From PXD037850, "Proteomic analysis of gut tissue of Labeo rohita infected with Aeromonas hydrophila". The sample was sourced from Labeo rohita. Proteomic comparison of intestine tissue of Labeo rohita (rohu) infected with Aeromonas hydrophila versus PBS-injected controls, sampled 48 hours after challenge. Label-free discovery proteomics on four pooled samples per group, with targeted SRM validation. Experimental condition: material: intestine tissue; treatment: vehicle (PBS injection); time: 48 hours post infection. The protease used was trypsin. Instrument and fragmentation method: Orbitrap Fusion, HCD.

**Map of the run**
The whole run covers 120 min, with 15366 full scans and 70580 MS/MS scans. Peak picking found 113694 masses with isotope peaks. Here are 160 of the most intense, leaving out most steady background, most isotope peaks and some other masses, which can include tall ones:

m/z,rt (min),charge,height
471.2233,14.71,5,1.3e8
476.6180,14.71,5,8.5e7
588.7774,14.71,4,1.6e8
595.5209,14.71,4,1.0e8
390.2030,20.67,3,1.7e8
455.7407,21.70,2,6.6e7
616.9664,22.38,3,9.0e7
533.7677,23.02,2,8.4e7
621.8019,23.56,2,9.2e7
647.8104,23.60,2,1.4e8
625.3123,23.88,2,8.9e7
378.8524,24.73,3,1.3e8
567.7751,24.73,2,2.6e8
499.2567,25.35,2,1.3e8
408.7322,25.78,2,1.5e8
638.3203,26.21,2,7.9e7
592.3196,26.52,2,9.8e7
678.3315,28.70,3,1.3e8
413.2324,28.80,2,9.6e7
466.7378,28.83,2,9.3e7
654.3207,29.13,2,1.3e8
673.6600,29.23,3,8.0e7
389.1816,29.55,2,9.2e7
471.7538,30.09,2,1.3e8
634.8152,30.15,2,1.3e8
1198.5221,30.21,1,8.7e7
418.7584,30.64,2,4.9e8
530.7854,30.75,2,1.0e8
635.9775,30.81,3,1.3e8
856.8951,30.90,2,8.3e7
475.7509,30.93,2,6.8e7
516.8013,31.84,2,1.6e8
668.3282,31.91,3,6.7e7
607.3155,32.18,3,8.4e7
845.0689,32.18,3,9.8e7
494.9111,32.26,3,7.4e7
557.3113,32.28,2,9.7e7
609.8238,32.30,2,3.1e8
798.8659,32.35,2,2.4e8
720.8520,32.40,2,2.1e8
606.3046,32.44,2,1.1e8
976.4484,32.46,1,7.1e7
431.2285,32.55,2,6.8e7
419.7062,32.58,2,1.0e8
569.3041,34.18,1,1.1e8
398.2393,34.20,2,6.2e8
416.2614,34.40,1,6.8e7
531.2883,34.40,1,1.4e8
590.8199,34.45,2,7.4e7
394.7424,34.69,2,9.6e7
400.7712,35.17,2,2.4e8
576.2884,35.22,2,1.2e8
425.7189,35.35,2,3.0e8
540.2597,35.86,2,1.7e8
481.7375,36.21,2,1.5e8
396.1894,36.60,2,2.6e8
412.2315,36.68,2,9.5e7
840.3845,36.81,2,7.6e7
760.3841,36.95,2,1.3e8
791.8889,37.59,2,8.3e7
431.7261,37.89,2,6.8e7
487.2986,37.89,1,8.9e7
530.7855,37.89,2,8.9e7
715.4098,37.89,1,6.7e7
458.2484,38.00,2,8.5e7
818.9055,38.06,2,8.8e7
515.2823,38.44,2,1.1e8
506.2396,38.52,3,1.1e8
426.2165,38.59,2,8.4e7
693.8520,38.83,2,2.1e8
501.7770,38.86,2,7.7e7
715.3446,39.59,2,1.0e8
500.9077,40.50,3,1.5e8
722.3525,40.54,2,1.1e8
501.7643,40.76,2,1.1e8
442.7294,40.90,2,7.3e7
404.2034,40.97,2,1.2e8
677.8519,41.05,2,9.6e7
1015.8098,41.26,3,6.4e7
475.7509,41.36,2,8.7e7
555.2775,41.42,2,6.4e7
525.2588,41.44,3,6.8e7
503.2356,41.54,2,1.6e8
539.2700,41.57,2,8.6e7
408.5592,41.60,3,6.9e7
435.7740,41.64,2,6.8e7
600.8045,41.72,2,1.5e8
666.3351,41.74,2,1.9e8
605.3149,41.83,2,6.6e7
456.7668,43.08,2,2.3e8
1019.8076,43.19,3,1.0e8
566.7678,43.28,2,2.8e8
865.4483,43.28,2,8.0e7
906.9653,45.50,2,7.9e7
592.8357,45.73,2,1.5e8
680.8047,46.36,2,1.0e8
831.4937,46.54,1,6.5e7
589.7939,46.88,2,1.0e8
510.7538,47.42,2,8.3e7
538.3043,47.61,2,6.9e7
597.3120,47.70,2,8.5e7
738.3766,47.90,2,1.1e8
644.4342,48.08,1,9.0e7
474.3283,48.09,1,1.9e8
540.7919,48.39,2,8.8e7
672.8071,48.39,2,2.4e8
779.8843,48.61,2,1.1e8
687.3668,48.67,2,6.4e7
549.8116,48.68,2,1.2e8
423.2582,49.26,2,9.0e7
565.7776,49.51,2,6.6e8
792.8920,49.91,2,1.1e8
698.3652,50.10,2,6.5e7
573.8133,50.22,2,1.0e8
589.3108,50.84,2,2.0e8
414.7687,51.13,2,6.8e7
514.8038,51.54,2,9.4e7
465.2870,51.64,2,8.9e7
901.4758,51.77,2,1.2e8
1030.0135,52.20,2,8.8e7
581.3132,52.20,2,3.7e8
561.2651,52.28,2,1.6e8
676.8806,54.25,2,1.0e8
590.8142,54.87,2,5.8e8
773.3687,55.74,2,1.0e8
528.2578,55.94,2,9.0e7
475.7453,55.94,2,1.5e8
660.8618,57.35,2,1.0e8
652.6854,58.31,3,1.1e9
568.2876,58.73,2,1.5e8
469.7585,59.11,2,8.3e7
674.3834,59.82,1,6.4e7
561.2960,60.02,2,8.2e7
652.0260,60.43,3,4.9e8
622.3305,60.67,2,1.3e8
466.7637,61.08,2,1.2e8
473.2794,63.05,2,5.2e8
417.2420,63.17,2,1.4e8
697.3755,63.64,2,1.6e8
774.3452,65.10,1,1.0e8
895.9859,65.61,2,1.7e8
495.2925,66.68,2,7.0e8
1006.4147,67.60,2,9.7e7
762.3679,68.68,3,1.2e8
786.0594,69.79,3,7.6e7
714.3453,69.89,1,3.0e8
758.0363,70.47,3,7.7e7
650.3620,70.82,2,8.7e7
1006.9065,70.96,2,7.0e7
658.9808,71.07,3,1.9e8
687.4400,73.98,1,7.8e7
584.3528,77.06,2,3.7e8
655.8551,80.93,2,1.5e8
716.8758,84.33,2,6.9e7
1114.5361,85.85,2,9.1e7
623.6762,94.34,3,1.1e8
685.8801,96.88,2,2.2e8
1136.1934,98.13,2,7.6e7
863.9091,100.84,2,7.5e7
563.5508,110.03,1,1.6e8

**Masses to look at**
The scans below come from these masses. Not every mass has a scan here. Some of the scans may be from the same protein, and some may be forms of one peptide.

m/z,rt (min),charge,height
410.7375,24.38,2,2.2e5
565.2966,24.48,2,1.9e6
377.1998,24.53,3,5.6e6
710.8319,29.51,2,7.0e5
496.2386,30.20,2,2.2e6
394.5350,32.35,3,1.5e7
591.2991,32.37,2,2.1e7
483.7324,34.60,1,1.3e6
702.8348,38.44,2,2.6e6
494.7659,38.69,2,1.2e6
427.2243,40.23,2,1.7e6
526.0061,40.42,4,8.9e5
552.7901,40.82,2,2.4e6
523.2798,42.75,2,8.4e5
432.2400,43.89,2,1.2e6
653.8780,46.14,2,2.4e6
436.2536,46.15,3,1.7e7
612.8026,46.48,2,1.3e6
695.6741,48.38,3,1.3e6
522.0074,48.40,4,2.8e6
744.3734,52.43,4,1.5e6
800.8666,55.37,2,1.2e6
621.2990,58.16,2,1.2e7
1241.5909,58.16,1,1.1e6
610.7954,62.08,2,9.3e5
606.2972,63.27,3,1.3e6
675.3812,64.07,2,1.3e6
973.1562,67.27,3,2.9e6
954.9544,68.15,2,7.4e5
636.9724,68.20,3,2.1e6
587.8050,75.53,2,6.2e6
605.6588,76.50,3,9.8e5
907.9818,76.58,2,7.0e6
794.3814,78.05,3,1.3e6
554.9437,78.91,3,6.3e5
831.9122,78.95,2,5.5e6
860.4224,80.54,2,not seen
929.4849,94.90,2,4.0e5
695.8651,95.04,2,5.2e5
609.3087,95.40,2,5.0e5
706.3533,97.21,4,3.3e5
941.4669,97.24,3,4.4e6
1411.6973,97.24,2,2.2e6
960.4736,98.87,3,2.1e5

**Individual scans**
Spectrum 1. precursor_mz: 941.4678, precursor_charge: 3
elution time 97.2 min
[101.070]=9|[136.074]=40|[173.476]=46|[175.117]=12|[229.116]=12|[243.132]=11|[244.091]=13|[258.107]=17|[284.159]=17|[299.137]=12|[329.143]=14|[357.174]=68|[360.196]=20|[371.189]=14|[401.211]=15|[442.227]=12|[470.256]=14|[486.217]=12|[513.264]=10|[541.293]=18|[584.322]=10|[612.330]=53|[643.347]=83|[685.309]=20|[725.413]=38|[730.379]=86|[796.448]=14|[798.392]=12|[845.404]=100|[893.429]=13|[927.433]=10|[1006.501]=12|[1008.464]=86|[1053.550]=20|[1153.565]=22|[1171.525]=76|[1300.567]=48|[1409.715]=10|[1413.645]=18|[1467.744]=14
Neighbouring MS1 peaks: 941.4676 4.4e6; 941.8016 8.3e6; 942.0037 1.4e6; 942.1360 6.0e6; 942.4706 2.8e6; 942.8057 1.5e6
Putative peptide: VEQIAAIAQELNELEYYDSPSVNAR
Probability: 99%
Competing matches: none
From: Alpha-actinin-1 (H4Q32_009431, A0ABQ8M520)
Fragment annotation:
101.070	immonium Q
136.074	immonium Y
175.117	y1
229.116	b2
243.132	internal EL
244.091	internal NE
258.107	internal EQ
284.159	internal PSV
329.143	internal AQE
357.174	b3
360.196	y3
371.189	internal EQI
442.227	internal EQIA
470.256	b4
486.217	internal ELNE
541.293	b5
612.330	b6
643.347	y6
725.413	b7
730.379	y7
796.448	b8
845.404	y8
1008.464	y9
1053.550	b10
1171.525	y10
1300.567	y11
1409.715	b13
1413.645	y12

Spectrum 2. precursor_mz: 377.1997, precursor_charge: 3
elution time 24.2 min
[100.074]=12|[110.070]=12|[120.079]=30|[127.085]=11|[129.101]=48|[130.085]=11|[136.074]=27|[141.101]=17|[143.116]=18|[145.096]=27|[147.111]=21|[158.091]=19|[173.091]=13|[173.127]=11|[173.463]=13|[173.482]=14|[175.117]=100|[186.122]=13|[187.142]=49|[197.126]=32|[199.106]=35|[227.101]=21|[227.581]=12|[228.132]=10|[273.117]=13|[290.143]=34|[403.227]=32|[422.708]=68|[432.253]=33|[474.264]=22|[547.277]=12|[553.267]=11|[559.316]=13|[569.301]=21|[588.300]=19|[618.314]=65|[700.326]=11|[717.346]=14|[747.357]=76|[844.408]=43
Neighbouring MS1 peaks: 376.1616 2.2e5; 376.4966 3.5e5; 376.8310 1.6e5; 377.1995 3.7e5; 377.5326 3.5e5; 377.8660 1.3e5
Putative peptide: ATLPEADKER
Probability: 99%
Competing matches: none
From: Alpha-actinin-1 (H4Q32_009431, A0ABQ8M520)
Fragment annotation:
145.096	a2
158.091	y1-NH3
173.091	b2
175.117	y1
199.106	internal PE-CO
227.101	internal PE
422.708	y7++
432.253	y3
547.277	y4
618.314	y5
747.357	y6
844.408	y7

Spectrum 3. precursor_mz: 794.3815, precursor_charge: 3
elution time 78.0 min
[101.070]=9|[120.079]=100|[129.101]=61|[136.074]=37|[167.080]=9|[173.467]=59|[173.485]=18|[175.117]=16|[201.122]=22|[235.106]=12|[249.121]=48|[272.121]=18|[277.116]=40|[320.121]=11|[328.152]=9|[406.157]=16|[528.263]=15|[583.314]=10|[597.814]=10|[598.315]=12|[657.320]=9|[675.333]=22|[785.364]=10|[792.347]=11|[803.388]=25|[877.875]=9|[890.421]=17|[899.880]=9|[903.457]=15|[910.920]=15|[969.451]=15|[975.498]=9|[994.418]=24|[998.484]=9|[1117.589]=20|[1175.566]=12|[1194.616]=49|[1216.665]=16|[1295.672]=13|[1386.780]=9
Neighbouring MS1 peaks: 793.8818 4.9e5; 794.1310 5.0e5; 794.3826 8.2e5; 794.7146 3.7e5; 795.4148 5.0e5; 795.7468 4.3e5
Putative peptide: FEEAYGNQFTPC[Carbamidomethyl]QLLLDHAK
Probability: 90%
Competing matches: none
From: Trifunctional enzyme subunit alpha, mitochondrial (ROHU_016345, A0A498NKM0)
Fragment annotation:
101.070	immonium Q
120.079	immonium F
129.101	y1-H2O
136.074	immonium Y
201.122	y2-NH3
235.106	internal AY
249.121	a2
277.116	b2
406.157	b3
583.314	y5
597.814	y10++
598.315	y10++ iso1
1194.616	y10
1295.672	y11

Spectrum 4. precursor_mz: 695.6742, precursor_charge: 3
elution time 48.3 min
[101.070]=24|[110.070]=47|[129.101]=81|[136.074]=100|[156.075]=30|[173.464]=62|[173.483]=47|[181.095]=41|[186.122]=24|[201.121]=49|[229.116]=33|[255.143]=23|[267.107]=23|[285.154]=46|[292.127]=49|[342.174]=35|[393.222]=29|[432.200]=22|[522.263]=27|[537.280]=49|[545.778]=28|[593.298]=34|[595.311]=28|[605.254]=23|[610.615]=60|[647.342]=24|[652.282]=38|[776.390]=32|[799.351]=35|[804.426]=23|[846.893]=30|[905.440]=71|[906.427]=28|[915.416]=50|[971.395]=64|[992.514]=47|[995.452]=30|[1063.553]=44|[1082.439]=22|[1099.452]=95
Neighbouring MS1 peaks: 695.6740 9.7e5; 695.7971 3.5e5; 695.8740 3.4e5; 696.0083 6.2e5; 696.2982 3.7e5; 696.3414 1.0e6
Putative peptide: AAIHEAWTDGKEEMLQQK
Probability: 90%
Competing matches: none
From: Alpha-actinin-1 (H4Q32_009431, A0ABQ8M520)
Fragment annotation:
101.070	immonium Q
110.070	immonium H
129.101	y1-H2O
393.222	b4
522.263	b5
545.778	y9++
593.298	b6
610.615	y15+++
776.390	y6
846.893	y14++
905.440	y7
915.416	y15++
995.452	b9

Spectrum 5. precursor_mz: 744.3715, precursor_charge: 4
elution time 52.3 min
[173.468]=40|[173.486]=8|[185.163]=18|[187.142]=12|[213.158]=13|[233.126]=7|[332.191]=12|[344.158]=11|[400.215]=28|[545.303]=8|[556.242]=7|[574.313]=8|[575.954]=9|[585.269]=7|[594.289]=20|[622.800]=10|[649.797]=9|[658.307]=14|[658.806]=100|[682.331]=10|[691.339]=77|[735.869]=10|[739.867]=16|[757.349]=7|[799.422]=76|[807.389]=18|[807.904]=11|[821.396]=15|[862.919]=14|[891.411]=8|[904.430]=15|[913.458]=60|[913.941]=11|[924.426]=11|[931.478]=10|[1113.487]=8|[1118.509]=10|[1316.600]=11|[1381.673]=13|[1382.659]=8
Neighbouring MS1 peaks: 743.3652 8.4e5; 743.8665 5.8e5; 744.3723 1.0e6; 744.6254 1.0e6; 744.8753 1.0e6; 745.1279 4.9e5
Putative peptide: IVQTYH[Carbamidomethyl]VNMAGTNPYTTINPQEINAK
Probability: 25%
Competing matches: other (confidence 75%)
From: Alpha-actinin-1 (H4Q32_009431, A0ABQ8M520), if the peptide is right
Fragment annotation:
185.163	a2
213.158	b2
332.191	y3
400.215	b6++
574.313	y5
735.869	y13-H2O++
739.867	precursor-H2O++++
799.422	b6
913.458	y8
924.426	b16++
1381.673	y24++

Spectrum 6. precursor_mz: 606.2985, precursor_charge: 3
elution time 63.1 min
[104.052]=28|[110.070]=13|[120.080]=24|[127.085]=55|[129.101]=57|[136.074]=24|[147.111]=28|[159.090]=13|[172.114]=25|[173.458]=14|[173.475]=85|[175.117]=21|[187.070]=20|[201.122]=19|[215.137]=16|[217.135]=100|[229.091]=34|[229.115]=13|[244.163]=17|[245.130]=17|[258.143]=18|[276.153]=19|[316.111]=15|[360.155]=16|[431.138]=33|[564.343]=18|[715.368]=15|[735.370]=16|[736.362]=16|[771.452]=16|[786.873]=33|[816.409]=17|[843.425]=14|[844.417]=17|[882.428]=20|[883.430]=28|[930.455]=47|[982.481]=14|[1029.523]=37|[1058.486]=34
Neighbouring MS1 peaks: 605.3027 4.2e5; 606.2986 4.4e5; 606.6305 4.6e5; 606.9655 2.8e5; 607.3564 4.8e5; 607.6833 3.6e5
Putative peptide: no confident match

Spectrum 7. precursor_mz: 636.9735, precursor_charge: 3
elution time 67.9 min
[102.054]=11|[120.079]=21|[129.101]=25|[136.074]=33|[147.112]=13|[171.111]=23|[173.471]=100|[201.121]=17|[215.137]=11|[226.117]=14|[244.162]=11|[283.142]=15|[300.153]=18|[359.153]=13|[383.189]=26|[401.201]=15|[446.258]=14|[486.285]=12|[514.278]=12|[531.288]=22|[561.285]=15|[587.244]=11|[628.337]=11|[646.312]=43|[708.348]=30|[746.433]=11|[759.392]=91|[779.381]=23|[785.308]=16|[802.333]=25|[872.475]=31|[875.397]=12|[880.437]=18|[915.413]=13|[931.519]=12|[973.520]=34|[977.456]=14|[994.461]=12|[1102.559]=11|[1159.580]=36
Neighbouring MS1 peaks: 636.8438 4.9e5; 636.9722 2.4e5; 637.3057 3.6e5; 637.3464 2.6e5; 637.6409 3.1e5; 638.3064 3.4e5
Putative peptide: KDDPMTNLNTAFDVAEK
Probability: 99%
Competing matches: none
From: Alpha-actinin-1 (H4Q32_009431, A0ABQ8M520)
Fragment annotation:
102.054	immonium E
120.079	immonium F
129.101	y1-H2O
147.112	y1
226.117	b2-H2O
300.153	internal VAE
359.153	b3
446.258	y4
561.285	y5
587.244	b5
708.348	y6
779.381	y7
785.308	b7-NH3
802.333	b7
880.437	y8
915.413	b8
977.456	y9-NH3
994.461	y9

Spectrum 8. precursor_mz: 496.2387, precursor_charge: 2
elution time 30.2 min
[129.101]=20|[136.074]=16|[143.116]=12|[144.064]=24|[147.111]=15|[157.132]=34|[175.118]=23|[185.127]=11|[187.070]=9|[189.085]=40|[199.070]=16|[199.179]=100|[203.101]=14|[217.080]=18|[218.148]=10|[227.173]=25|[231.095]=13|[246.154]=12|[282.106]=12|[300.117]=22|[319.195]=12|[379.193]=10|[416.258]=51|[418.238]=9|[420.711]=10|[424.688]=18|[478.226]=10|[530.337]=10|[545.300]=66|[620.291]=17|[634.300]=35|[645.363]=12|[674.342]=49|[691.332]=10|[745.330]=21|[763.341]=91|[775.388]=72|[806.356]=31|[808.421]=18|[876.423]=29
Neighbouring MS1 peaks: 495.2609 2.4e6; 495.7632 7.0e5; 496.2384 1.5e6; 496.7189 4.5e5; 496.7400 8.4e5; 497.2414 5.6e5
Putative peptide: DTTEEGLAR
Probability: 99%
Competing matches: none
From: Trifunctional enzyme subunit alpha, mitochondrial (ROHU_016345, A0A498NKM0)
Fragment annotation:
175.118	y1
189.085	a2
199.070	b2-H2O
217.080	b2
246.154	y2
300.117	b3-H2O
379.193	y7-H2O++
416.258	y4
545.300	y5
674.342	y6
775.388	y7
Probably co-isolated: LLEGEETAK (2+), giving y1 147.111, y2 218.148, b2 227.173, y3 319.195, y6 634.300, y7 763.341, y8 876.423

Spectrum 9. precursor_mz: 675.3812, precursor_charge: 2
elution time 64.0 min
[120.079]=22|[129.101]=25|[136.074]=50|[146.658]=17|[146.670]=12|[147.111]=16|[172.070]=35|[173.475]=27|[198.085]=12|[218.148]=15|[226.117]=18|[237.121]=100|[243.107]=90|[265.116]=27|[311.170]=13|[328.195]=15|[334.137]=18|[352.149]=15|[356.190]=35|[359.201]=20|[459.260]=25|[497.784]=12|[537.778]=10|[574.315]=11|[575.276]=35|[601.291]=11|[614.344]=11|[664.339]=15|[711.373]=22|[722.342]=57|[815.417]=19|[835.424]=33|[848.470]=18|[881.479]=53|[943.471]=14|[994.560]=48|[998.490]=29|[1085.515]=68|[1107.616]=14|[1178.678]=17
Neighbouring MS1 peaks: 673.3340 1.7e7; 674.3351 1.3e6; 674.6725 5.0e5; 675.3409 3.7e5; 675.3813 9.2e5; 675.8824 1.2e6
Putative peptide: [Carbamyl]-QAILGIHNEIAK
Probability: 90%
Competing matches: none
From: Alpha-actinin-1 (H4Q32_009431, A0ABQ8M520)
Fragment annotation:
129.101	y1-H2O
147.111	y1
172.070	b1
218.148	y2
243.107	b2
328.195	a3
356.190	b3
497.784	y9++
574.315	y5
711.373	y6
881.479	y8
994.560	y9
1178.678	y11

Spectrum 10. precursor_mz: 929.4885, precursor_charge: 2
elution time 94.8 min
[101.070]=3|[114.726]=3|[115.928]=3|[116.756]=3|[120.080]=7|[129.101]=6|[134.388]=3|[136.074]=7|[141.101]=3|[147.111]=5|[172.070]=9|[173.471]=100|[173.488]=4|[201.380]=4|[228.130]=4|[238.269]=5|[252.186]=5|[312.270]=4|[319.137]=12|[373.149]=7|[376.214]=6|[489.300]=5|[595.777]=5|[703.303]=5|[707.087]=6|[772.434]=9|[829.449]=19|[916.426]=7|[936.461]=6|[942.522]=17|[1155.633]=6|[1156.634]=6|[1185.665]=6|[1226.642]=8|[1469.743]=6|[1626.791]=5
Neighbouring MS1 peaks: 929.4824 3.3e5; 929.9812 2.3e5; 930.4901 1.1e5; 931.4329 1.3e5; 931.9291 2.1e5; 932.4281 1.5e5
Putative peptide: [Carbamyl]-QFANQANVIGPWIQTK
Probability: 90%
Competing matches: none
From: Alpha-actinin-1 (H4Q32_009431, A0ABQ8M520)
Fragment annotation:
101.070	immonium Q
120.080	immonium F
129.101	y1-H2O
147.111	y1
172.070	b1
319.137	b2
373.149	b3-NH3
376.214	y3
489.300	y4
703.303	b6
772.434	y6
829.449	y7
916.426	b8
942.522	y8
1155.633	y10
1156.634	y10 iso1

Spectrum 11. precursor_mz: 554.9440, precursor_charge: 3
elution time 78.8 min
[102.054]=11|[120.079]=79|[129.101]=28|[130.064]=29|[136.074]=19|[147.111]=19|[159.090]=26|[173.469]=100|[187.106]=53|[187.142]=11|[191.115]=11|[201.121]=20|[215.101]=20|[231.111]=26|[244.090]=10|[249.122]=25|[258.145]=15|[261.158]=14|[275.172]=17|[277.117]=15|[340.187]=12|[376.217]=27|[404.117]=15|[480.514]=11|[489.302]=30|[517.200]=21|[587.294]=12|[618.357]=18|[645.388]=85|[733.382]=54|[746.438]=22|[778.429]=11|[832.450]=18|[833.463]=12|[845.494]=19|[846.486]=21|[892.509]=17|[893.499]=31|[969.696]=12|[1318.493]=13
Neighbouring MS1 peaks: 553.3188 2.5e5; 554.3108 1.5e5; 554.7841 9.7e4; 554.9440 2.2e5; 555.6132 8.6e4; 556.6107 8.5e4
Putative peptide: IC[Carbamidomethyl]DQWDSLGVLTQK
Probability: 99%
Competing matches: none
From: Alpha-actinin-1 (H4Q32_009431, A0ABQ8M520)
Fragment annotation:
129.101	y1-H2O
147.111	y1
159.090	immonium W
258.145	y2-NH3
275.172	y2
376.217	y3
404.117	internal C[Carbamidomethyl]DQ
489.302	y4
517.200	b4
645.388	y6
845.494	y8

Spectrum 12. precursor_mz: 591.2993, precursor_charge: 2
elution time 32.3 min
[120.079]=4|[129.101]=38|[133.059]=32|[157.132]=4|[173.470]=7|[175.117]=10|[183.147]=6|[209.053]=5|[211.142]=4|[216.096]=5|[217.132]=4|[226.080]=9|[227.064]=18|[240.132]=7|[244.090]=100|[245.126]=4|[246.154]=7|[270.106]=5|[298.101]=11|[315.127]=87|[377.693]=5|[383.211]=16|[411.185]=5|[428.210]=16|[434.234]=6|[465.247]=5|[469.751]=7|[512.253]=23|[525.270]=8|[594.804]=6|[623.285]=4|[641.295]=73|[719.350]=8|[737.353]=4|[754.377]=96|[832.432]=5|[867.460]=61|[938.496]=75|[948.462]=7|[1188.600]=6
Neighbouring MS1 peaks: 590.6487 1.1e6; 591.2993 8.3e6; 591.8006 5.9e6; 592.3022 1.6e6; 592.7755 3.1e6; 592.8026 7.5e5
Putative peptide: DQALIEEHAR
Probability: 99%
Competing matches: none
From: Alpha-actinin-1 (H4Q32_009431, A0ABQ8M520)
Fragment annotation:
175.117	y1
216.096	a2
226.080	b2-H2O
227.064	b2-NH3
244.090	b2
246.154	y2
298.101	b3-NH3
315.127	b3
377.693	y6++
383.211	y3
411.185	b4-NH3
428.210	b4
434.234	y7++
469.751	y8++
512.253	y4
525.270	y9-NH3++
623.285	y5-H2O
641.295	y5
737.353	y6-NH3
754.377	y6
867.460	y7
938.496	y8

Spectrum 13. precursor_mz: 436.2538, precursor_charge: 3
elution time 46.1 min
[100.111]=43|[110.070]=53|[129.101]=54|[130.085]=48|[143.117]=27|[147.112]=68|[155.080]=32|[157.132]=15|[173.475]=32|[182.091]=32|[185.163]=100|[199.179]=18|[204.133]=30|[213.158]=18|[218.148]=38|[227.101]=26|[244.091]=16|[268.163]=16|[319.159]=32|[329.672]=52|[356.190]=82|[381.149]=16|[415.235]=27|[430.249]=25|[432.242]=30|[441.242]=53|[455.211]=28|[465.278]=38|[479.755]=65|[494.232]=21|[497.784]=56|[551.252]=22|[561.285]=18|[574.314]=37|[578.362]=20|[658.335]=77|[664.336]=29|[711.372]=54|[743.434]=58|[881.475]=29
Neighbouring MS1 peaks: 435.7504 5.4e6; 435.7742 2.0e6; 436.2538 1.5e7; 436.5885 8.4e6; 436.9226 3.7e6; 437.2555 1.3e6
Relative to scan 9, the neutral mass is about 43.01 Da lighter. Shared peaks include that scan's y1, y2, y5, y6, y8 and y9++.
Putative peptide: QAILGIHNEIAK
Probability: 99%
Competing matches: none
From: Alpha-actinin-1 (H4Q32_009431, A0ABQ8M520)
Fragment annotation:
110.070	immonium H
129.101	y1-H2O
130.085	y1-NH3
147.112	y1
182.091	b2-H2O
218.148	y2
244.091	internal NE
356.190	y6++
381.149	internal HNE
415.235	b8-H2O++
430.249	precursor-H2O+++
432.242	y8-H2O++
441.242	y8++
465.278	b5-H2O
479.755	b9-H2O++
494.232	internal IHNE
497.784	y9++
574.314	y5
578.362	b6-H2O
711.372	y6
881.475	y8

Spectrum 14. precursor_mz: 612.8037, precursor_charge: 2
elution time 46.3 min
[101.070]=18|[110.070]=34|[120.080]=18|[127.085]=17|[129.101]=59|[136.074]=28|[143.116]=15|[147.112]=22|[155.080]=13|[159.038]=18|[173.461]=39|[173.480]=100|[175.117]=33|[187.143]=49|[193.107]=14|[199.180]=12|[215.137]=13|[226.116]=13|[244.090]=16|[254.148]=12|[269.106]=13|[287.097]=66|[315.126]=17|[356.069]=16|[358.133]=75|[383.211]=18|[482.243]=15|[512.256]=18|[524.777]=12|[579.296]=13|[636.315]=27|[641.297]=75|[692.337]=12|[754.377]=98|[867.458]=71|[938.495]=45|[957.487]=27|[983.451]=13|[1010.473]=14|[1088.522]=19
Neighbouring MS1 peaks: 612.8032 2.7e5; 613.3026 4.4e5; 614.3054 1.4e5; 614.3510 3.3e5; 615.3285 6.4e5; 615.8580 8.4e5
Against scan 12, this peptide measures about 43.01 Da heavier. The peaks in common include scan 12's y1, y3, y4, y5, y6, y7 and y8. Shifted by that mass: that scan's b2 to 287.097, b3 to 358.133.
Putative peptide: [Carbamyl]-DQALIEEHAR
Probability: 85%
Competing matches: other (confidence 15%)
From: Alpha-actinin-1 (H4Q32_009431, A0ABQ8M520)
Fragment annotation:
101.070	immonium Q
110.070	immonium H
159.038	b1
175.117	y1
287.097	b2
358.133	b3
383.211	y3
512.256	y4
524.777	y9-H2O++
641.297	y5
754.377	y6
867.458	y7
938.495	y8

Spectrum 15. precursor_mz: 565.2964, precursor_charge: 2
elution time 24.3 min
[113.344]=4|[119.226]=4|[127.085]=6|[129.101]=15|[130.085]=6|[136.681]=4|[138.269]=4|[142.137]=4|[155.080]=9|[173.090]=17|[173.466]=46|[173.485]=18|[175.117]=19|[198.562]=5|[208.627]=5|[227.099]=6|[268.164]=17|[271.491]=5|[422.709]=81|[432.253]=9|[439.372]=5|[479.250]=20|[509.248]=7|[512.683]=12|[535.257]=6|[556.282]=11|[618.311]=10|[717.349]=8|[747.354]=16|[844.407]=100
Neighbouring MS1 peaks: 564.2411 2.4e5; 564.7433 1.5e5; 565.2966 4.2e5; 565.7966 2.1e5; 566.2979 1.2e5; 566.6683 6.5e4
Same neutral mass as scan 2, at another charge and at about the same time. Recurring here: that scan's b2, y1, y3, y5, y6, y7 and y7++.
Putative peptide: ATLPEADKER
Probability: 99%
Competing matches: none
From: Alpha-actinin-1 (H4Q32_009431, A0ABQ8M520)
Fragment annotation:
155.080	b2-H2O
173.090	b2
175.117	y1
227.099	internal PE
268.164	b3-H2O
422.709	y7++
432.253	y3
479.250	y8++
556.282	precursor-H2O++
618.311	y5
747.354	y6
844.407	y7

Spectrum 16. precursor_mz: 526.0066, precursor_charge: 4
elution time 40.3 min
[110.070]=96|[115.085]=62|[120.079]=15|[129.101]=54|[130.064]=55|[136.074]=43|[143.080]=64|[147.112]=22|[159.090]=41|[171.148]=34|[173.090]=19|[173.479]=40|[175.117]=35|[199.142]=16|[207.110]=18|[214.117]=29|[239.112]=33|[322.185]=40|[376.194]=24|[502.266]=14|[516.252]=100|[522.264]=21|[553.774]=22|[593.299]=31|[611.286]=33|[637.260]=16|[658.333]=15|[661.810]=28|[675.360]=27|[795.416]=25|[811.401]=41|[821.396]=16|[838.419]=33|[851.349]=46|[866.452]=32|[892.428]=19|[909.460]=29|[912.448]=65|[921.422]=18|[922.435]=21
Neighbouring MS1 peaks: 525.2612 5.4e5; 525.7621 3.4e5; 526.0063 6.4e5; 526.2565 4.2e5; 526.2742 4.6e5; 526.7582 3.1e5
Against scan 4, the neutral mass is about 16.00 Da heavier. The peaks in common include that scan's b5 and b6. Shifted by that mass, divided by the ion's charge: that scan's y7 to 921.422, y9++ to 553.774.
Putative peptide: AAIHEAWTDGKEEM[Oxidation]LQQK
Probability: 90%
Competing matches: none
From: Alpha-actinin-1 (H4Q32_009431, A0ABQ8M520)
Fragment annotation:
110.070	immonium H
115.085	a2
129.101	y1-H2O
143.080	b2
147.112	y1
159.090	immonium W
322.185	internal AIH
522.264	b5
553.774	y9++
593.299	b6
611.286	y10++
661.810	y11++
921.422	y7

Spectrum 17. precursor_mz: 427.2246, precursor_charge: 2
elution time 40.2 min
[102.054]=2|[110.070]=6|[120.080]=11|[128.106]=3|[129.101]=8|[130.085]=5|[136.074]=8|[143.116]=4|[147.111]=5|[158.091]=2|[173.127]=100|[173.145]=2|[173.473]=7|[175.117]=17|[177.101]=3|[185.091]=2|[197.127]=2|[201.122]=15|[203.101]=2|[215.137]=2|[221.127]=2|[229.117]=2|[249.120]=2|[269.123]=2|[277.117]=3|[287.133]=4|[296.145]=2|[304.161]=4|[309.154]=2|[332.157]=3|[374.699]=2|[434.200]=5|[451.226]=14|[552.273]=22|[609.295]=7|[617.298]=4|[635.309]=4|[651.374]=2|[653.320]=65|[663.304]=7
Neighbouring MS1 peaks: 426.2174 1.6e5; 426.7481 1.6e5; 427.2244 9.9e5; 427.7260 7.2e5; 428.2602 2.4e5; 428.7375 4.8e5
Putative peptide: SLTTFER
Probability: 99%
Competing matches: none
From: Trifunctional enzyme subunit alpha, mitochondrial (ROHU_016345, A0A498NKM0)
Fragment annotation:
102.054	immonium E
120.080	immonium F
158.091	y1-NH3
173.127	a2
175.117	y1
185.091	internal TT-H2O
197.127	internal LT-H2O
201.122	b2
203.101	internal TT
215.137	internal LT
221.127	internal TF-CO
249.120	internal TF
277.117	internal FE
287.133	y2-NH3
304.161	y2
374.699	y6-H2O++
434.200	y3-NH3
451.226	y3
552.273	y4
635.309	y5-H2O
653.320	y5

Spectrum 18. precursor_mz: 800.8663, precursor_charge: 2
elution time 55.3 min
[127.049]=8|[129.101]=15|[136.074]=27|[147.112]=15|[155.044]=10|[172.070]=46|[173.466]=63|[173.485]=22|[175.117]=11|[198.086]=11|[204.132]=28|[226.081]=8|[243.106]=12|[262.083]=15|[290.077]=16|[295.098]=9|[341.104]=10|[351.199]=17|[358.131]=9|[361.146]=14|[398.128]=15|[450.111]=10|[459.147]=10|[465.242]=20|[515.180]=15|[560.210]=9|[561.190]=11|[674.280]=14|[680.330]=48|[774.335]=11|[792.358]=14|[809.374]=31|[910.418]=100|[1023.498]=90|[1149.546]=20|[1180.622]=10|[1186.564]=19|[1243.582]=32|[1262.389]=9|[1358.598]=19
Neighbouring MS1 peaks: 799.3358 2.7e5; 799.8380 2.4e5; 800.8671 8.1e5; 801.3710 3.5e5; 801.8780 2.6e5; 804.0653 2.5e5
Putative peptide: GNADGYLTESQNFGK
Probability: 99%
Competing matches: none
From: Trifunctional enzyme subunit alpha, mitochondrial (ROHU_016345, A0A498NKM0)
Fragment annotation:
129.101	y1-H2O
136.074	immonium Y
147.112	y1
155.044	b2-NH3
172.070	b2
204.132	y2
226.081	b3-NH3
243.106	b3
341.104	b4-NH3
351.199	y3
358.131	b4
398.128	b5-NH3
465.242	y4
560.210	b6-H2O
561.190	b6-NH3
680.330	y6
774.335	b8-H2O
809.374	y7
910.418	y8
1023.498	y9
1186.564	y10
1243.582	y11
1358.598	y12

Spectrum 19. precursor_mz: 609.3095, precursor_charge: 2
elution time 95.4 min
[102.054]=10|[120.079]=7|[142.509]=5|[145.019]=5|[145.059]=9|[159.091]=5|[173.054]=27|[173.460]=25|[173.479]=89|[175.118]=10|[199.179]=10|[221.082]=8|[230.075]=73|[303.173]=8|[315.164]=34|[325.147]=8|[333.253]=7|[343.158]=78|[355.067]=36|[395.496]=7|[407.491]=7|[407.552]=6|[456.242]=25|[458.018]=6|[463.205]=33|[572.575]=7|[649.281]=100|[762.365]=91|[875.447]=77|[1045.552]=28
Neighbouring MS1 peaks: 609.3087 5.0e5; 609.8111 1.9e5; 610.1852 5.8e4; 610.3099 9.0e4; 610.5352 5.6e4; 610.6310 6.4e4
Putative peptide: [Carbamyl]-EGLLLWC[Carbamidomethyl]QR
Probability: 90%
Competing matches: none
From: Alpha-actinin-1 (H4Q32_009431, A0ABQ8M520)
Fragment annotation:
102.054	immonium E
145.059	a1
159.091	immonium W
173.054	b1
175.118	y1
230.075	b2
303.173	y2
315.164	a3
325.147	y4++
343.158	b3
456.242	b4
463.205	y3
649.281	y4
762.365	y5
875.447	y6
1045.552	y8

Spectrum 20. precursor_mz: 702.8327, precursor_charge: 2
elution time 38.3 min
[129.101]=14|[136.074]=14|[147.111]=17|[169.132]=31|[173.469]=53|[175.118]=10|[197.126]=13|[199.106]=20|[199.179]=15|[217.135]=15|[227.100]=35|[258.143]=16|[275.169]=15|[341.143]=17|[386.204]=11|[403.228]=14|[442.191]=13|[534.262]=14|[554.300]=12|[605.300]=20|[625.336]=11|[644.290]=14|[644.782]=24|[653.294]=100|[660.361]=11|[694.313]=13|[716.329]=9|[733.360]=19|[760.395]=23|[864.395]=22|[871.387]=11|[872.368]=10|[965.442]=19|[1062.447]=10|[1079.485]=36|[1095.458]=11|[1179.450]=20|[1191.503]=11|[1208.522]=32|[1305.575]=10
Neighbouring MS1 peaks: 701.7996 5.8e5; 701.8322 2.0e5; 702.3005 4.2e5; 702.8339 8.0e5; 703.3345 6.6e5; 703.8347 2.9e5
Putative peptide: VPENTMQAMQQK
Probability: 99%
Competing matches: none
From: Alpha-actinin-1 (H4Q32_009431, A0ABQ8M520)
Fragment annotation:
129.101	y1-H2O
147.111	y1
169.132	a2
197.126	b2
199.106	internal PE-CO
227.100	internal PE
258.143	y2-NH3
275.169	y2
341.143	internal PEN
386.204	y3-NH3
403.228	y3
442.191	internal PENT
534.262	y4
605.300	y5
644.290	y11-H2O++
644.782	y11-NH3++
653.294	y11++
694.313	precursor-NH3++
716.329	y6-NH3
733.360	y6
864.395	y7
871.387	b8
965.442	y8
1062.447	y9-NH3
1079.485	y9
1191.503	y10-NH3
1208.522	y10
1305.575	y11

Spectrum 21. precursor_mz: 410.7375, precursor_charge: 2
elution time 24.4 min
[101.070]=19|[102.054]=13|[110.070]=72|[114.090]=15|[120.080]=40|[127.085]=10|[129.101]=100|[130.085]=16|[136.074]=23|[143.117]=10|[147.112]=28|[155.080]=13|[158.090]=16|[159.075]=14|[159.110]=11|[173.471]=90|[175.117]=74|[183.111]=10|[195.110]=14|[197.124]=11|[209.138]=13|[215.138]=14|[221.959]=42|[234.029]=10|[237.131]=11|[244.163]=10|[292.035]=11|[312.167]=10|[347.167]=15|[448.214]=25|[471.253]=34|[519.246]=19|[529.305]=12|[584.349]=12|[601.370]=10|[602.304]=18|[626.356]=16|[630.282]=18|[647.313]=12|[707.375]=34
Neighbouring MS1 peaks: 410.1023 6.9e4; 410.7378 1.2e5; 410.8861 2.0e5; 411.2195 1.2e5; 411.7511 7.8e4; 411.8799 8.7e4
Putative peptide: none found

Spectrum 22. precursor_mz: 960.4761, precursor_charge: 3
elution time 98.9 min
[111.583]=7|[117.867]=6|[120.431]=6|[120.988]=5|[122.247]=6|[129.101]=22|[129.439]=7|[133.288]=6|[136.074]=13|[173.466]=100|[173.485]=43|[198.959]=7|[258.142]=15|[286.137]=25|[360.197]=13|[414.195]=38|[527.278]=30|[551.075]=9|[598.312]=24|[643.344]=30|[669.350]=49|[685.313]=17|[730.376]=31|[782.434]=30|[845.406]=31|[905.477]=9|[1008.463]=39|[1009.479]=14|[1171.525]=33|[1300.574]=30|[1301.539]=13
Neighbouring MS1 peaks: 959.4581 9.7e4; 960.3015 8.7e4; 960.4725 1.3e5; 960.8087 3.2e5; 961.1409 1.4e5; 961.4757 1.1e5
Relative to scan 1, this peptide measures about 57.02 Da heavier. Shared peaks include scan 1's y3, y6, y7, y8, y9, y10 and y11. Shifted by that mass: that scan's b2 to 286.137, b3 to 414.195, b4 to 527.278, b5 to 598.312, b6 to 669.350.
Putative peptide: [Carbamidomethyl]-VEQIAAIAQELNELEYYDSPSVNAR
Probability: 75%
Competing matches: other (confidence 25%)
From: Alpha-actinin-1 (H4Q32_009431, A0ABQ8M520), if the peptide is right
Fragment annotation:
129.101	a1
136.074	immonium Y
258.142	a2
286.137	b2
360.197	y3
414.195	b3
527.278	b4
598.312	b5
643.344	y6
669.350	b6
730.376	y7
782.434	b7
845.406	y8
1008.463	y9
1171.525	y10
1300.574	y11

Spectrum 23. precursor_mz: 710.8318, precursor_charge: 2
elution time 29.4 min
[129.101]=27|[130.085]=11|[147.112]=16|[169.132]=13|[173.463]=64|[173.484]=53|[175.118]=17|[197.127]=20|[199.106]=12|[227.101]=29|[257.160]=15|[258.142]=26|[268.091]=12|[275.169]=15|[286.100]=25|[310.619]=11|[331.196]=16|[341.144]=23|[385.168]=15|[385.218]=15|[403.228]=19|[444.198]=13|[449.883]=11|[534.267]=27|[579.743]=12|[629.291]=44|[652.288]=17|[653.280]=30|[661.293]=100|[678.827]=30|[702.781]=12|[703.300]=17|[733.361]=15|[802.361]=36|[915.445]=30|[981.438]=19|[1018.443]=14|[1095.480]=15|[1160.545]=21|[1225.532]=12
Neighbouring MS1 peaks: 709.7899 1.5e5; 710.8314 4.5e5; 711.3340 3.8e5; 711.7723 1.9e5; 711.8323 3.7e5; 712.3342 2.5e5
Compared with scan 20, this peptide measures about 16.00 Da heavier. Recurring here: that scan's b2, y1, y2, y3, y4 and y6. Moved by the same mass, divided by the ion's charge: that scan's y8 to 981.438, y9 to 1095.480, y11++ to 661.293.
Putative peptide: VPENTM[Oxidation]QAMQQK
Probability: 99%
Competing matches: none
From: Alpha-actinin-1 (H4Q32_009431, A0ABQ8M520)
Fragment annotation:
129.101	y1-H2O
130.085	y1-NH3
147.112	y1
169.132	a2
197.127	b2
257.160	y2-H2O
258.142	y2-NH3
275.169	y2
341.144	internal PEN
385.218	y3-H2O
403.228	y3
534.267	y4
629.291	y11-CH4SO++
652.288	y11-H2O++
661.293	y11++
678.827	precursor-CH4SO++
733.361	y6
981.438	y8
1095.480	y9

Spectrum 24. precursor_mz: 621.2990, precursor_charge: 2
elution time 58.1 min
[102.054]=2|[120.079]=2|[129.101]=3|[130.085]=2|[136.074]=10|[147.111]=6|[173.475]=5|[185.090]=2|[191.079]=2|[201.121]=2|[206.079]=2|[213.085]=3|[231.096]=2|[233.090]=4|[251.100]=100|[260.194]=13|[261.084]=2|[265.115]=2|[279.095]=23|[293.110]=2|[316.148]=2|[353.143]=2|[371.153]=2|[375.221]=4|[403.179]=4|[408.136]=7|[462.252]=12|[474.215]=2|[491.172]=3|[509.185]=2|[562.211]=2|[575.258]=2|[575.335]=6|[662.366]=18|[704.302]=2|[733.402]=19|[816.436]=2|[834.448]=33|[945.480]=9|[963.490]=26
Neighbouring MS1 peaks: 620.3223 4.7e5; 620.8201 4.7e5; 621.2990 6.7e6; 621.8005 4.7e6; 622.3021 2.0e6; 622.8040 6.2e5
Putative peptide: DYETASLSDIK
Probability: 99%
Competing matches: none
From: Alpha-actinin-1 (H4Q32_009431, A0ABQ8M520)
Fragment annotation:
102.054	immonium E
129.101	y1-H2O
130.085	y1-NH3
136.074	immonium Y
147.111	y1
201.121	internal SL
213.085	internal ET-H2O
231.096	internal ET
251.100	a2
260.194	y2
261.084	b2-H2O
265.115	internal YE-CO
279.095	b2
293.110	internal YE
316.148	internal LSD
375.221	y3
403.179	internal SLSD
408.136	b3
462.252	y4
491.172	b4-H2O
509.185	b4
562.211	b5-H2O
575.335	y5
662.366	y6
733.402	y7
816.436	y8-H2O
834.448	y8
945.480	y9-H2O
963.490	y9

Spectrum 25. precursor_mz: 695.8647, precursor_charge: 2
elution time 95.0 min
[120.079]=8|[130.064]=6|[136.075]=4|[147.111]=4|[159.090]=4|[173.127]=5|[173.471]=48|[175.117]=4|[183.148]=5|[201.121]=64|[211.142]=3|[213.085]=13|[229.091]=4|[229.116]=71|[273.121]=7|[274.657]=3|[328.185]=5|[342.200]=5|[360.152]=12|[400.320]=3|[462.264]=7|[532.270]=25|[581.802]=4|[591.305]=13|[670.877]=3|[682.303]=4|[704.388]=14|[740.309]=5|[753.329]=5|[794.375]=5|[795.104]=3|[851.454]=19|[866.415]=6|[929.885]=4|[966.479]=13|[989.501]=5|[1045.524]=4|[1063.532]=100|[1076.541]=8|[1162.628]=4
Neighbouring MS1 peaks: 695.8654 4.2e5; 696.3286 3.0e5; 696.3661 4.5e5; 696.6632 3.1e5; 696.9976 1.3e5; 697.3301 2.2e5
Putative peptide: DLVPDFLEVTSR
Probability: 99%
Competing matches: none
From: Guanylate-binding protein 1 (H4Q32_004382, A0ABQ8MY96)
Fragment annotation:
120.079	immonium F
175.117	y1
201.121	a2
213.085	internal PD
229.116	b2
328.185	b3
342.200	internal LEV
360.152	internal PDF
462.264	y4
532.270	y9++
581.802	y10++
591.305	y5
704.388	y6
851.454	y7
966.479	y8
1045.524	y9-H2O
1063.532	y9

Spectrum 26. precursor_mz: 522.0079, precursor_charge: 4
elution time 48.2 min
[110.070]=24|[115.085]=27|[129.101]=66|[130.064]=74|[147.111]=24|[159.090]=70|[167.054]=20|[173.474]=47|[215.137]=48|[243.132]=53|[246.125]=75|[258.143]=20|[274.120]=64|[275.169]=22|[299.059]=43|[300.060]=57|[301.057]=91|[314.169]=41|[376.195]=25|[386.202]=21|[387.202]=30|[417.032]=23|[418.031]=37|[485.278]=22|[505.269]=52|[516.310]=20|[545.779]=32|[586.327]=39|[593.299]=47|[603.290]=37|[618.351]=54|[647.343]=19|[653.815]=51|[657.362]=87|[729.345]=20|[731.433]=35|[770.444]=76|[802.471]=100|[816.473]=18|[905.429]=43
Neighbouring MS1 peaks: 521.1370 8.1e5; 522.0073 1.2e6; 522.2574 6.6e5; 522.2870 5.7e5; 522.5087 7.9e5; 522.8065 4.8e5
Same neutral mass as scan 4, in a different charge state and at about the same time. Shared peaks include that scan's b6, y7 and y9++.
Putative peptide: AAIHEAWTDGKEEMLQQK
Probability: 99%
Competing matches: none
From: Alpha-actinin-1 (H4Q32_009431, A0ABQ8M520)
Fragment annotation:
110.070	immonium H
115.085	a2
129.101	y1-H2O
147.111	y1
159.090	immonium W
258.143	y2-NH3
275.169	y2
386.202	y3-NH3
516.310	y4
545.779	y9++
593.299	b6
603.290	y10++
647.343	y5
653.815	y11++
905.429	y7

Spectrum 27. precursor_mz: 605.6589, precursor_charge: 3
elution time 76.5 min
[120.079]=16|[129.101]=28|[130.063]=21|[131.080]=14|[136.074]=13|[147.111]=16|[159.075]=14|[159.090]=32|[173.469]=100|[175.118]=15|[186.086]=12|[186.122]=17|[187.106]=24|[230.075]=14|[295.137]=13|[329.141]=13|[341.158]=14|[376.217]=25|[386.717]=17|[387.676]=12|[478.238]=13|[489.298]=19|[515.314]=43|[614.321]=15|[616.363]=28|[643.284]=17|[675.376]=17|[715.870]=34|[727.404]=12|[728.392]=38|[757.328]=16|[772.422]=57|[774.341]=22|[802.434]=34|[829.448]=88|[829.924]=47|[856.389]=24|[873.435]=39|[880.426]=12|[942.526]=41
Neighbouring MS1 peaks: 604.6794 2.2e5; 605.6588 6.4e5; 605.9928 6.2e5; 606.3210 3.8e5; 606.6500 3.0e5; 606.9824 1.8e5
Compared with scan 10, this peptide measures about 43.01 Da lighter. Recurring here: that scan's y1, y3, y4, y6, y7 and y8.
Putative peptide: QFANQANVIGPWIQTK
Probability: 99%
Competing matches: none
From: Alpha-actinin-1 (H4Q32_009431, A0ABQ8M520)
Fragment annotation:
120.079	immonium F
129.101	y1-H2O
147.111	y1
159.090	immonium W
186.086	internal AN
341.158	internal GPW
376.217	y3
386.717	y6++
489.298	y4
643.284	b6-NH3
675.376	y5
757.328	b7-NH3
772.422	y6
774.341	b7
829.448	y7
856.389	b8-NH3
942.526	y8

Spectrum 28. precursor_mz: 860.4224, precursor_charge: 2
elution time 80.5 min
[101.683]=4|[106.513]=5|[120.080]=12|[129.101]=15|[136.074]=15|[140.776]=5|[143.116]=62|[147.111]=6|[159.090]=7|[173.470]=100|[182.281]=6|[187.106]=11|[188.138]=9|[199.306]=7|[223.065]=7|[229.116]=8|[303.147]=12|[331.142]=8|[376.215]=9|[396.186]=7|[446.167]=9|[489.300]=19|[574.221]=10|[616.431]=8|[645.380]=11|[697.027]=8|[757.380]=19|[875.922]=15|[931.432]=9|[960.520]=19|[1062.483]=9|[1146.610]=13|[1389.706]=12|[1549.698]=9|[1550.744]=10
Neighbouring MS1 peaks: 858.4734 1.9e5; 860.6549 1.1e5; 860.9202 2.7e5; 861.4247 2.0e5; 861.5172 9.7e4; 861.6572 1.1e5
Relative to scan 11, the neutral mass is about 57.02 Da heavier. The peaks in common include that scan's y1, y3, y4 and y6. Moved by the same mass: scan 11's b4 to 574.221.
Putative peptide: [Carbamidomethyl]-IC[Carbamidomethyl]DQWDSLGVLTQK
Probability: 85%
Competing matches: other (confidence 15%)
From: Alpha-actinin-1 (H4Q32_009431, A0ABQ8M520)
Fragment annotation:
129.101	y1-H2O
143.116	a1
147.111	y1
159.090	immonium W
303.147	a2
331.142	b2
376.215	y3
446.167	b3
489.300	y4
574.221	b4
645.380	y6
960.520	y9
1146.610	y10
1389.706	y12
1549.698	y13

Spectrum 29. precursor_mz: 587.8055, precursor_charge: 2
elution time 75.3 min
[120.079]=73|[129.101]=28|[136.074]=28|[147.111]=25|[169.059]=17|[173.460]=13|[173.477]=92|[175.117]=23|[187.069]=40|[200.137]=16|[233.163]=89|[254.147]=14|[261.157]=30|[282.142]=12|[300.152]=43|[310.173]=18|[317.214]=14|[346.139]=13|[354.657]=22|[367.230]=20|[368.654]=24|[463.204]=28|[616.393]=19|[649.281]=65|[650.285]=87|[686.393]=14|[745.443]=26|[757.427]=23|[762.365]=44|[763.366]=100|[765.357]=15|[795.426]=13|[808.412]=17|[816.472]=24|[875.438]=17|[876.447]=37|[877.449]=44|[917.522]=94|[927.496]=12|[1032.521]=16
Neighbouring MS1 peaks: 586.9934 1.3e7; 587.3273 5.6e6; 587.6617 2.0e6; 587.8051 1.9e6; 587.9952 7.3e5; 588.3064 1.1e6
Compared with scan 19, this peptide measures about 43.01 Da lighter. Shared peaks include scan 19's y1, y3, y4 and y5. Moved by the same mass: that scan's b2 to 187.069, b3 to 300.152.
Putative peptide: EGLLLWC[Carbamidomethyl]QR
Probability: 99%
Competing matches: none
From: Alpha-actinin-1 (H4Q32_009431, A0ABQ8M520)
Fragment annotation:
169.059	b2-H2O
175.117	y1
187.069	b2
282.142	b3-H2O
300.152	b3
463.204	y3
649.281	y4
762.365	y5

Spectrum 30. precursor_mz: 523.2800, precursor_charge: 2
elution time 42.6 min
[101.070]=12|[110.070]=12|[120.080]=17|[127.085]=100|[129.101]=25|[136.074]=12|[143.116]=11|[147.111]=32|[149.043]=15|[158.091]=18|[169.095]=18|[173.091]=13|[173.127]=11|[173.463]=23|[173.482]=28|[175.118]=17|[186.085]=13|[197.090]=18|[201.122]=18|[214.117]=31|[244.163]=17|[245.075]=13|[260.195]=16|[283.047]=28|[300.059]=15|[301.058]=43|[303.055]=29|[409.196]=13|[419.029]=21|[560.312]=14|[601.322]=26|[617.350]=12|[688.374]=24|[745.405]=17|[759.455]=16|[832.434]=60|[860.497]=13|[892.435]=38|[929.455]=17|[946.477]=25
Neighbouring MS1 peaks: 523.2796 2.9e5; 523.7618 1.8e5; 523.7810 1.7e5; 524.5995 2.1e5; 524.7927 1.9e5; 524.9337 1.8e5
Putative peptide: VNSGAEDILK
Probability: 99%
Competing matches: none
From: Trifunctional enzyme subunit alpha, mitochondrial (ROHU_016345, A0A498NKM0)
Fragment annotation:
129.101	y1-H2O
147.111	y1
197.090	b2-NH3
214.117	b2
260.195	y2
617.350	y5
745.405	y7
832.434	y8
929.455	y9-NH3
946.477	y9

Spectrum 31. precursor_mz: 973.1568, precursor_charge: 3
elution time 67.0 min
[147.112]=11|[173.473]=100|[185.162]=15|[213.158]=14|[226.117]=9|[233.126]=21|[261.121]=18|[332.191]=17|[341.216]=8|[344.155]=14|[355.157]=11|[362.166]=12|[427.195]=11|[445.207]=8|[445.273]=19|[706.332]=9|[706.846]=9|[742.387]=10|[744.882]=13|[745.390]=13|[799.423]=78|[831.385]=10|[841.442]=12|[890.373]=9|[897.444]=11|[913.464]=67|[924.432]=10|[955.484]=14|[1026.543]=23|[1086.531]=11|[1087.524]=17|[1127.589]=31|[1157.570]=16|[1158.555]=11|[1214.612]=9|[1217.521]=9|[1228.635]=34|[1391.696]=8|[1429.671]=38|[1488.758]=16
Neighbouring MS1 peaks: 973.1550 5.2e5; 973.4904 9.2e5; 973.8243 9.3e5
Putative peptide: IVQTYHVNMAGTNPYTTINPQEINAK
Probability: 99%
Competing matches: none
From: Alpha-actinin-1 (H4Q32_009431, A0ABQ8M520)
Fragment annotation:
147.112	y1
185.162	a2
213.158	b2
226.117	internal PQ
233.126	internal PY-CO
261.121	internal PY
332.191	y3
341.216	b3
344.155	internal AGTN
355.157	internal PQE
362.166	internal PYT
445.273	y4
706.332	b13-H2O++
742.387	b6
744.882	y13++
745.390	y13++ iso1
799.423	y7
841.442	b7
913.464	y8
955.484	b8
1026.543	y9
1086.531	b9
1127.589	y10
1157.570	b10
1228.635	y11
1391.696	y12
1429.671	b13
1488.758	y13

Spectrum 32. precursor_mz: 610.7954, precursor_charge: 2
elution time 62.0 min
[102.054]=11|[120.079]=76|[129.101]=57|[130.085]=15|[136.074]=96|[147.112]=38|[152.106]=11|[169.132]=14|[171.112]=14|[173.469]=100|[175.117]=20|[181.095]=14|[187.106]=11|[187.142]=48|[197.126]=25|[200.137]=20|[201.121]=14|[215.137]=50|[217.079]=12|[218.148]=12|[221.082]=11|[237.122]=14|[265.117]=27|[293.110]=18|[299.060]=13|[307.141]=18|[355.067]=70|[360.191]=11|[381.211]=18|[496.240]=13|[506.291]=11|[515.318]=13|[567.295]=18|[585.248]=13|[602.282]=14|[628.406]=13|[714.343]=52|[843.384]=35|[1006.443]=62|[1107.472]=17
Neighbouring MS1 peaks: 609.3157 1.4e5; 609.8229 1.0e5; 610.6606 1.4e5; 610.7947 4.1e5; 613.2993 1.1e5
Putative peptide: LTYEAFDYAK
Probability: 99%
Competing matches: none
From: Regulator of microtubule dynamics protein 1 (H4Q32_019824, A0ABQ8LFL8)
Fragment annotation:
102.054	immonium E
120.079	immonium F
129.101	y1-H2O
130.085	y1-NH3
136.074	immonium Y
147.112	y1
187.142	a2
197.126	b2-H2O
200.137	y2-H2O
201.121	y2-NH3
215.137	b2
218.148	y2
237.122	internal TY-CO
265.117	internal TY
293.110	internal YE
360.191	b3-H2O
381.211	y3
496.240	y4
602.282	precursor-NH3++
714.343	y6
843.384	y7
1006.443	y8

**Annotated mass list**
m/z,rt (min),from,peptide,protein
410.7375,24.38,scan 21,unlabelled,-
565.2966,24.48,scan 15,ATLPEADKER,Alpha-actinin-1 (A0ABQ8M520)
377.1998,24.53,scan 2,ATLPEADKER,Alpha-actinin-1 (A0ABQ8M520)
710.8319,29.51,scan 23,VPENTM[Oxidation]QAMQQK,Alpha-actinin-1 (A0ABQ8M520)
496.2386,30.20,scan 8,DTTEEGLAR,"Trifunctional enzyme subunit alpha, mitochondrial (A0A498NKM0)"
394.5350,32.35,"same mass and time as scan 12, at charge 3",DQALIEEHAR,Alpha-actinin-1 (A0ABQ8M520)
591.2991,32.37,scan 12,DQALIEEHAR,Alpha-actinin-1 (A0ABQ8M520)
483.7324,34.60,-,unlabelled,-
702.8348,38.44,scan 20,VPENTMQAMQQK,Alpha-actinin-1 (A0ABQ8M520)
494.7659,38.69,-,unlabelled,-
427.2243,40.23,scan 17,SLTTFER,"Trifunctional enzyme subunit alpha, mitochondrial (A0A498NKM0)"
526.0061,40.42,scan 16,AAIHEAWTDGKEEM[Oxidation]LQQK,Alpha-actinin-1 (A0ABQ8M520)
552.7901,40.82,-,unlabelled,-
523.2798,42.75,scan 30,VNSGAEDILK,"Trifunctional enzyme subunit alpha, mitochondrial (A0A498NKM0)"
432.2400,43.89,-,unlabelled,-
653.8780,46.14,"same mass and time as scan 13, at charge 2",QAILGIHNEIAK,Alpha-actinin-1 (A0ABQ8M520)
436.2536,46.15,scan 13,QAILGIHNEIAK,Alpha-actinin-1 (A0ABQ8M520)
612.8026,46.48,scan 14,[Carbamyl]-DQALIEEHAR,Alpha-actinin-1 (A0ABQ8M520)
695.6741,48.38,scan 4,AAIHEAWTDGKEEMLQQK,Alpha-actinin-1 (A0ABQ8M520)
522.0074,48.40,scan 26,AAIHEAWTDGKEEMLQQK,Alpha-actinin-1 (A0ABQ8M520)
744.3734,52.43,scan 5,IVQTYH[Carbamidomethyl]VNMAGTNPYTTINPQEINAK (only a guess),"Alpha-actinin-1 (A0ABQ8M520), if the peptide is right"
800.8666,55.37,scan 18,GNADGYLTESQNFGK,"Trifunctional enzyme subunit alpha, mitochondrial (A0A498NKM0)"
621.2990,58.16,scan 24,DYETASLSDIK,Alpha-actinin-1 (A0ABQ8M520)
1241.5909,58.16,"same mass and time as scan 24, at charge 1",DYETASLSDIK,Alpha-actinin-1 (A0ABQ8M520)
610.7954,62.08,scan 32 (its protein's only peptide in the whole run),LTYEAFDYAK,Regulator of microtubule dynamics protein 1 (A0ABQ8LFL8) (rests on one peptide)
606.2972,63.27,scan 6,unlabelled,-
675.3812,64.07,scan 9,[Carbamyl]-QAILGIHNEIAK,Alpha-actinin-1 (A0ABQ8M520)
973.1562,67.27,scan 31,IVQTYHVNMAGTNPYTTINPQEINAK,Alpha-actinin-1 (A0ABQ8M520)
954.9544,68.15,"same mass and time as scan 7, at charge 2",KDDPMTNLNTAFDVAEK,Alpha-actinin-1 (A0ABQ8M520)
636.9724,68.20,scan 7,KDDPMTNLNTAFDVAEK,Alpha-actinin-1 (A0ABQ8M520)
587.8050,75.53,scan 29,EGLLLWC[Carbamidomethyl]QR,Alpha-actinin-1 (A0ABQ8M520)
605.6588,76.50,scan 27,QFANQANVIGPWIQTK,Alpha-actinin-1 (A0ABQ8M520)
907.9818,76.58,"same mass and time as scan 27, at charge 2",QFANQANVIGPWIQTK,Alpha-actinin-1 (A0ABQ8M520)
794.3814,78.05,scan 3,FEEAYGNQFTPC[Carbamidomethyl]QLLLDHAK,"Trifunctional enzyme subunit alpha, mitochondrial (A0A498NKM0)"
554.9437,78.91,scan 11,IC[Carbamidomethyl]DQWDSLGVLTQK,Alpha-actinin-1 (A0ABQ8M520)
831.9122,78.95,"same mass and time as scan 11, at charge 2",IC[Carbamidomethyl]DQWDSLGVLTQK,Alpha-actinin-1 (A0ABQ8M520)
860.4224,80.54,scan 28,[Carbamidomethyl]-IC[Carbamidomethyl]DQWDSLGVLTQK,Alpha-actinin-1 (A0ABQ8M520)
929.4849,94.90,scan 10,[Carbamyl]-QFANQANVIGPWIQTK,Alpha-actinin-1 (A0ABQ8M520)
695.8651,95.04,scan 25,DLVPDFLEVTSR,Guanylate-binding protein 1 (A0ABQ8MY96)
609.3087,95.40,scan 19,[Carbamyl]-EGLLLWC[Carbamidomethyl]QR,Alpha-actinin-1 (A0ABQ8M520)
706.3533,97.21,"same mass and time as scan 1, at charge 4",VEQIAAIAQELNELEYYDSPSVNAR,Alpha-actinin-1 (A0ABQ8M520)
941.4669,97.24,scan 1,VEQIAAIAQELNELEYYDSPSVNAR,Alpha-actinin-1 (A0ABQ8M520)
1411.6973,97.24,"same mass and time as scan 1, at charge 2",VEQIAAIAQELNELEYYDSPSVNAR,Alpha-actinin-1 (A0ABQ8M520)
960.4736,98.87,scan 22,[Carbamidomethyl]-VEQIAAIAQELNELEYYDSPSVNAR (uncertain),"Alpha-actinin-1 (A0ABQ8M520), if the peptide is right"

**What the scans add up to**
- Scans 1, 2, 4, 7, 9, 10, 11, 12, 13, 14, 15, 16, 19, 20, 23, 24, 26, 27, 28, 29 and 31: 12 peptides of Alpha-actinin-1 (H4Q32_009431, A0ABQ8M520). These scans cover residues 151-159, 201-217, 371-382, 463-491, 511-535, 539-552, 616-663, 675-684 and 694-709 of its 1034 residues. Scans 5 and 22 may belong here too.
- Scans 3, 8, 17, 18 and 30: 5 peptides of Trifunctional enzyme subunit alpha, mitochondrial (ROHU_016345, A0A498NKM0). These scans cover residues 285-299, 361-369, 386-392, 618-627 and 706-725 of its 733 residues.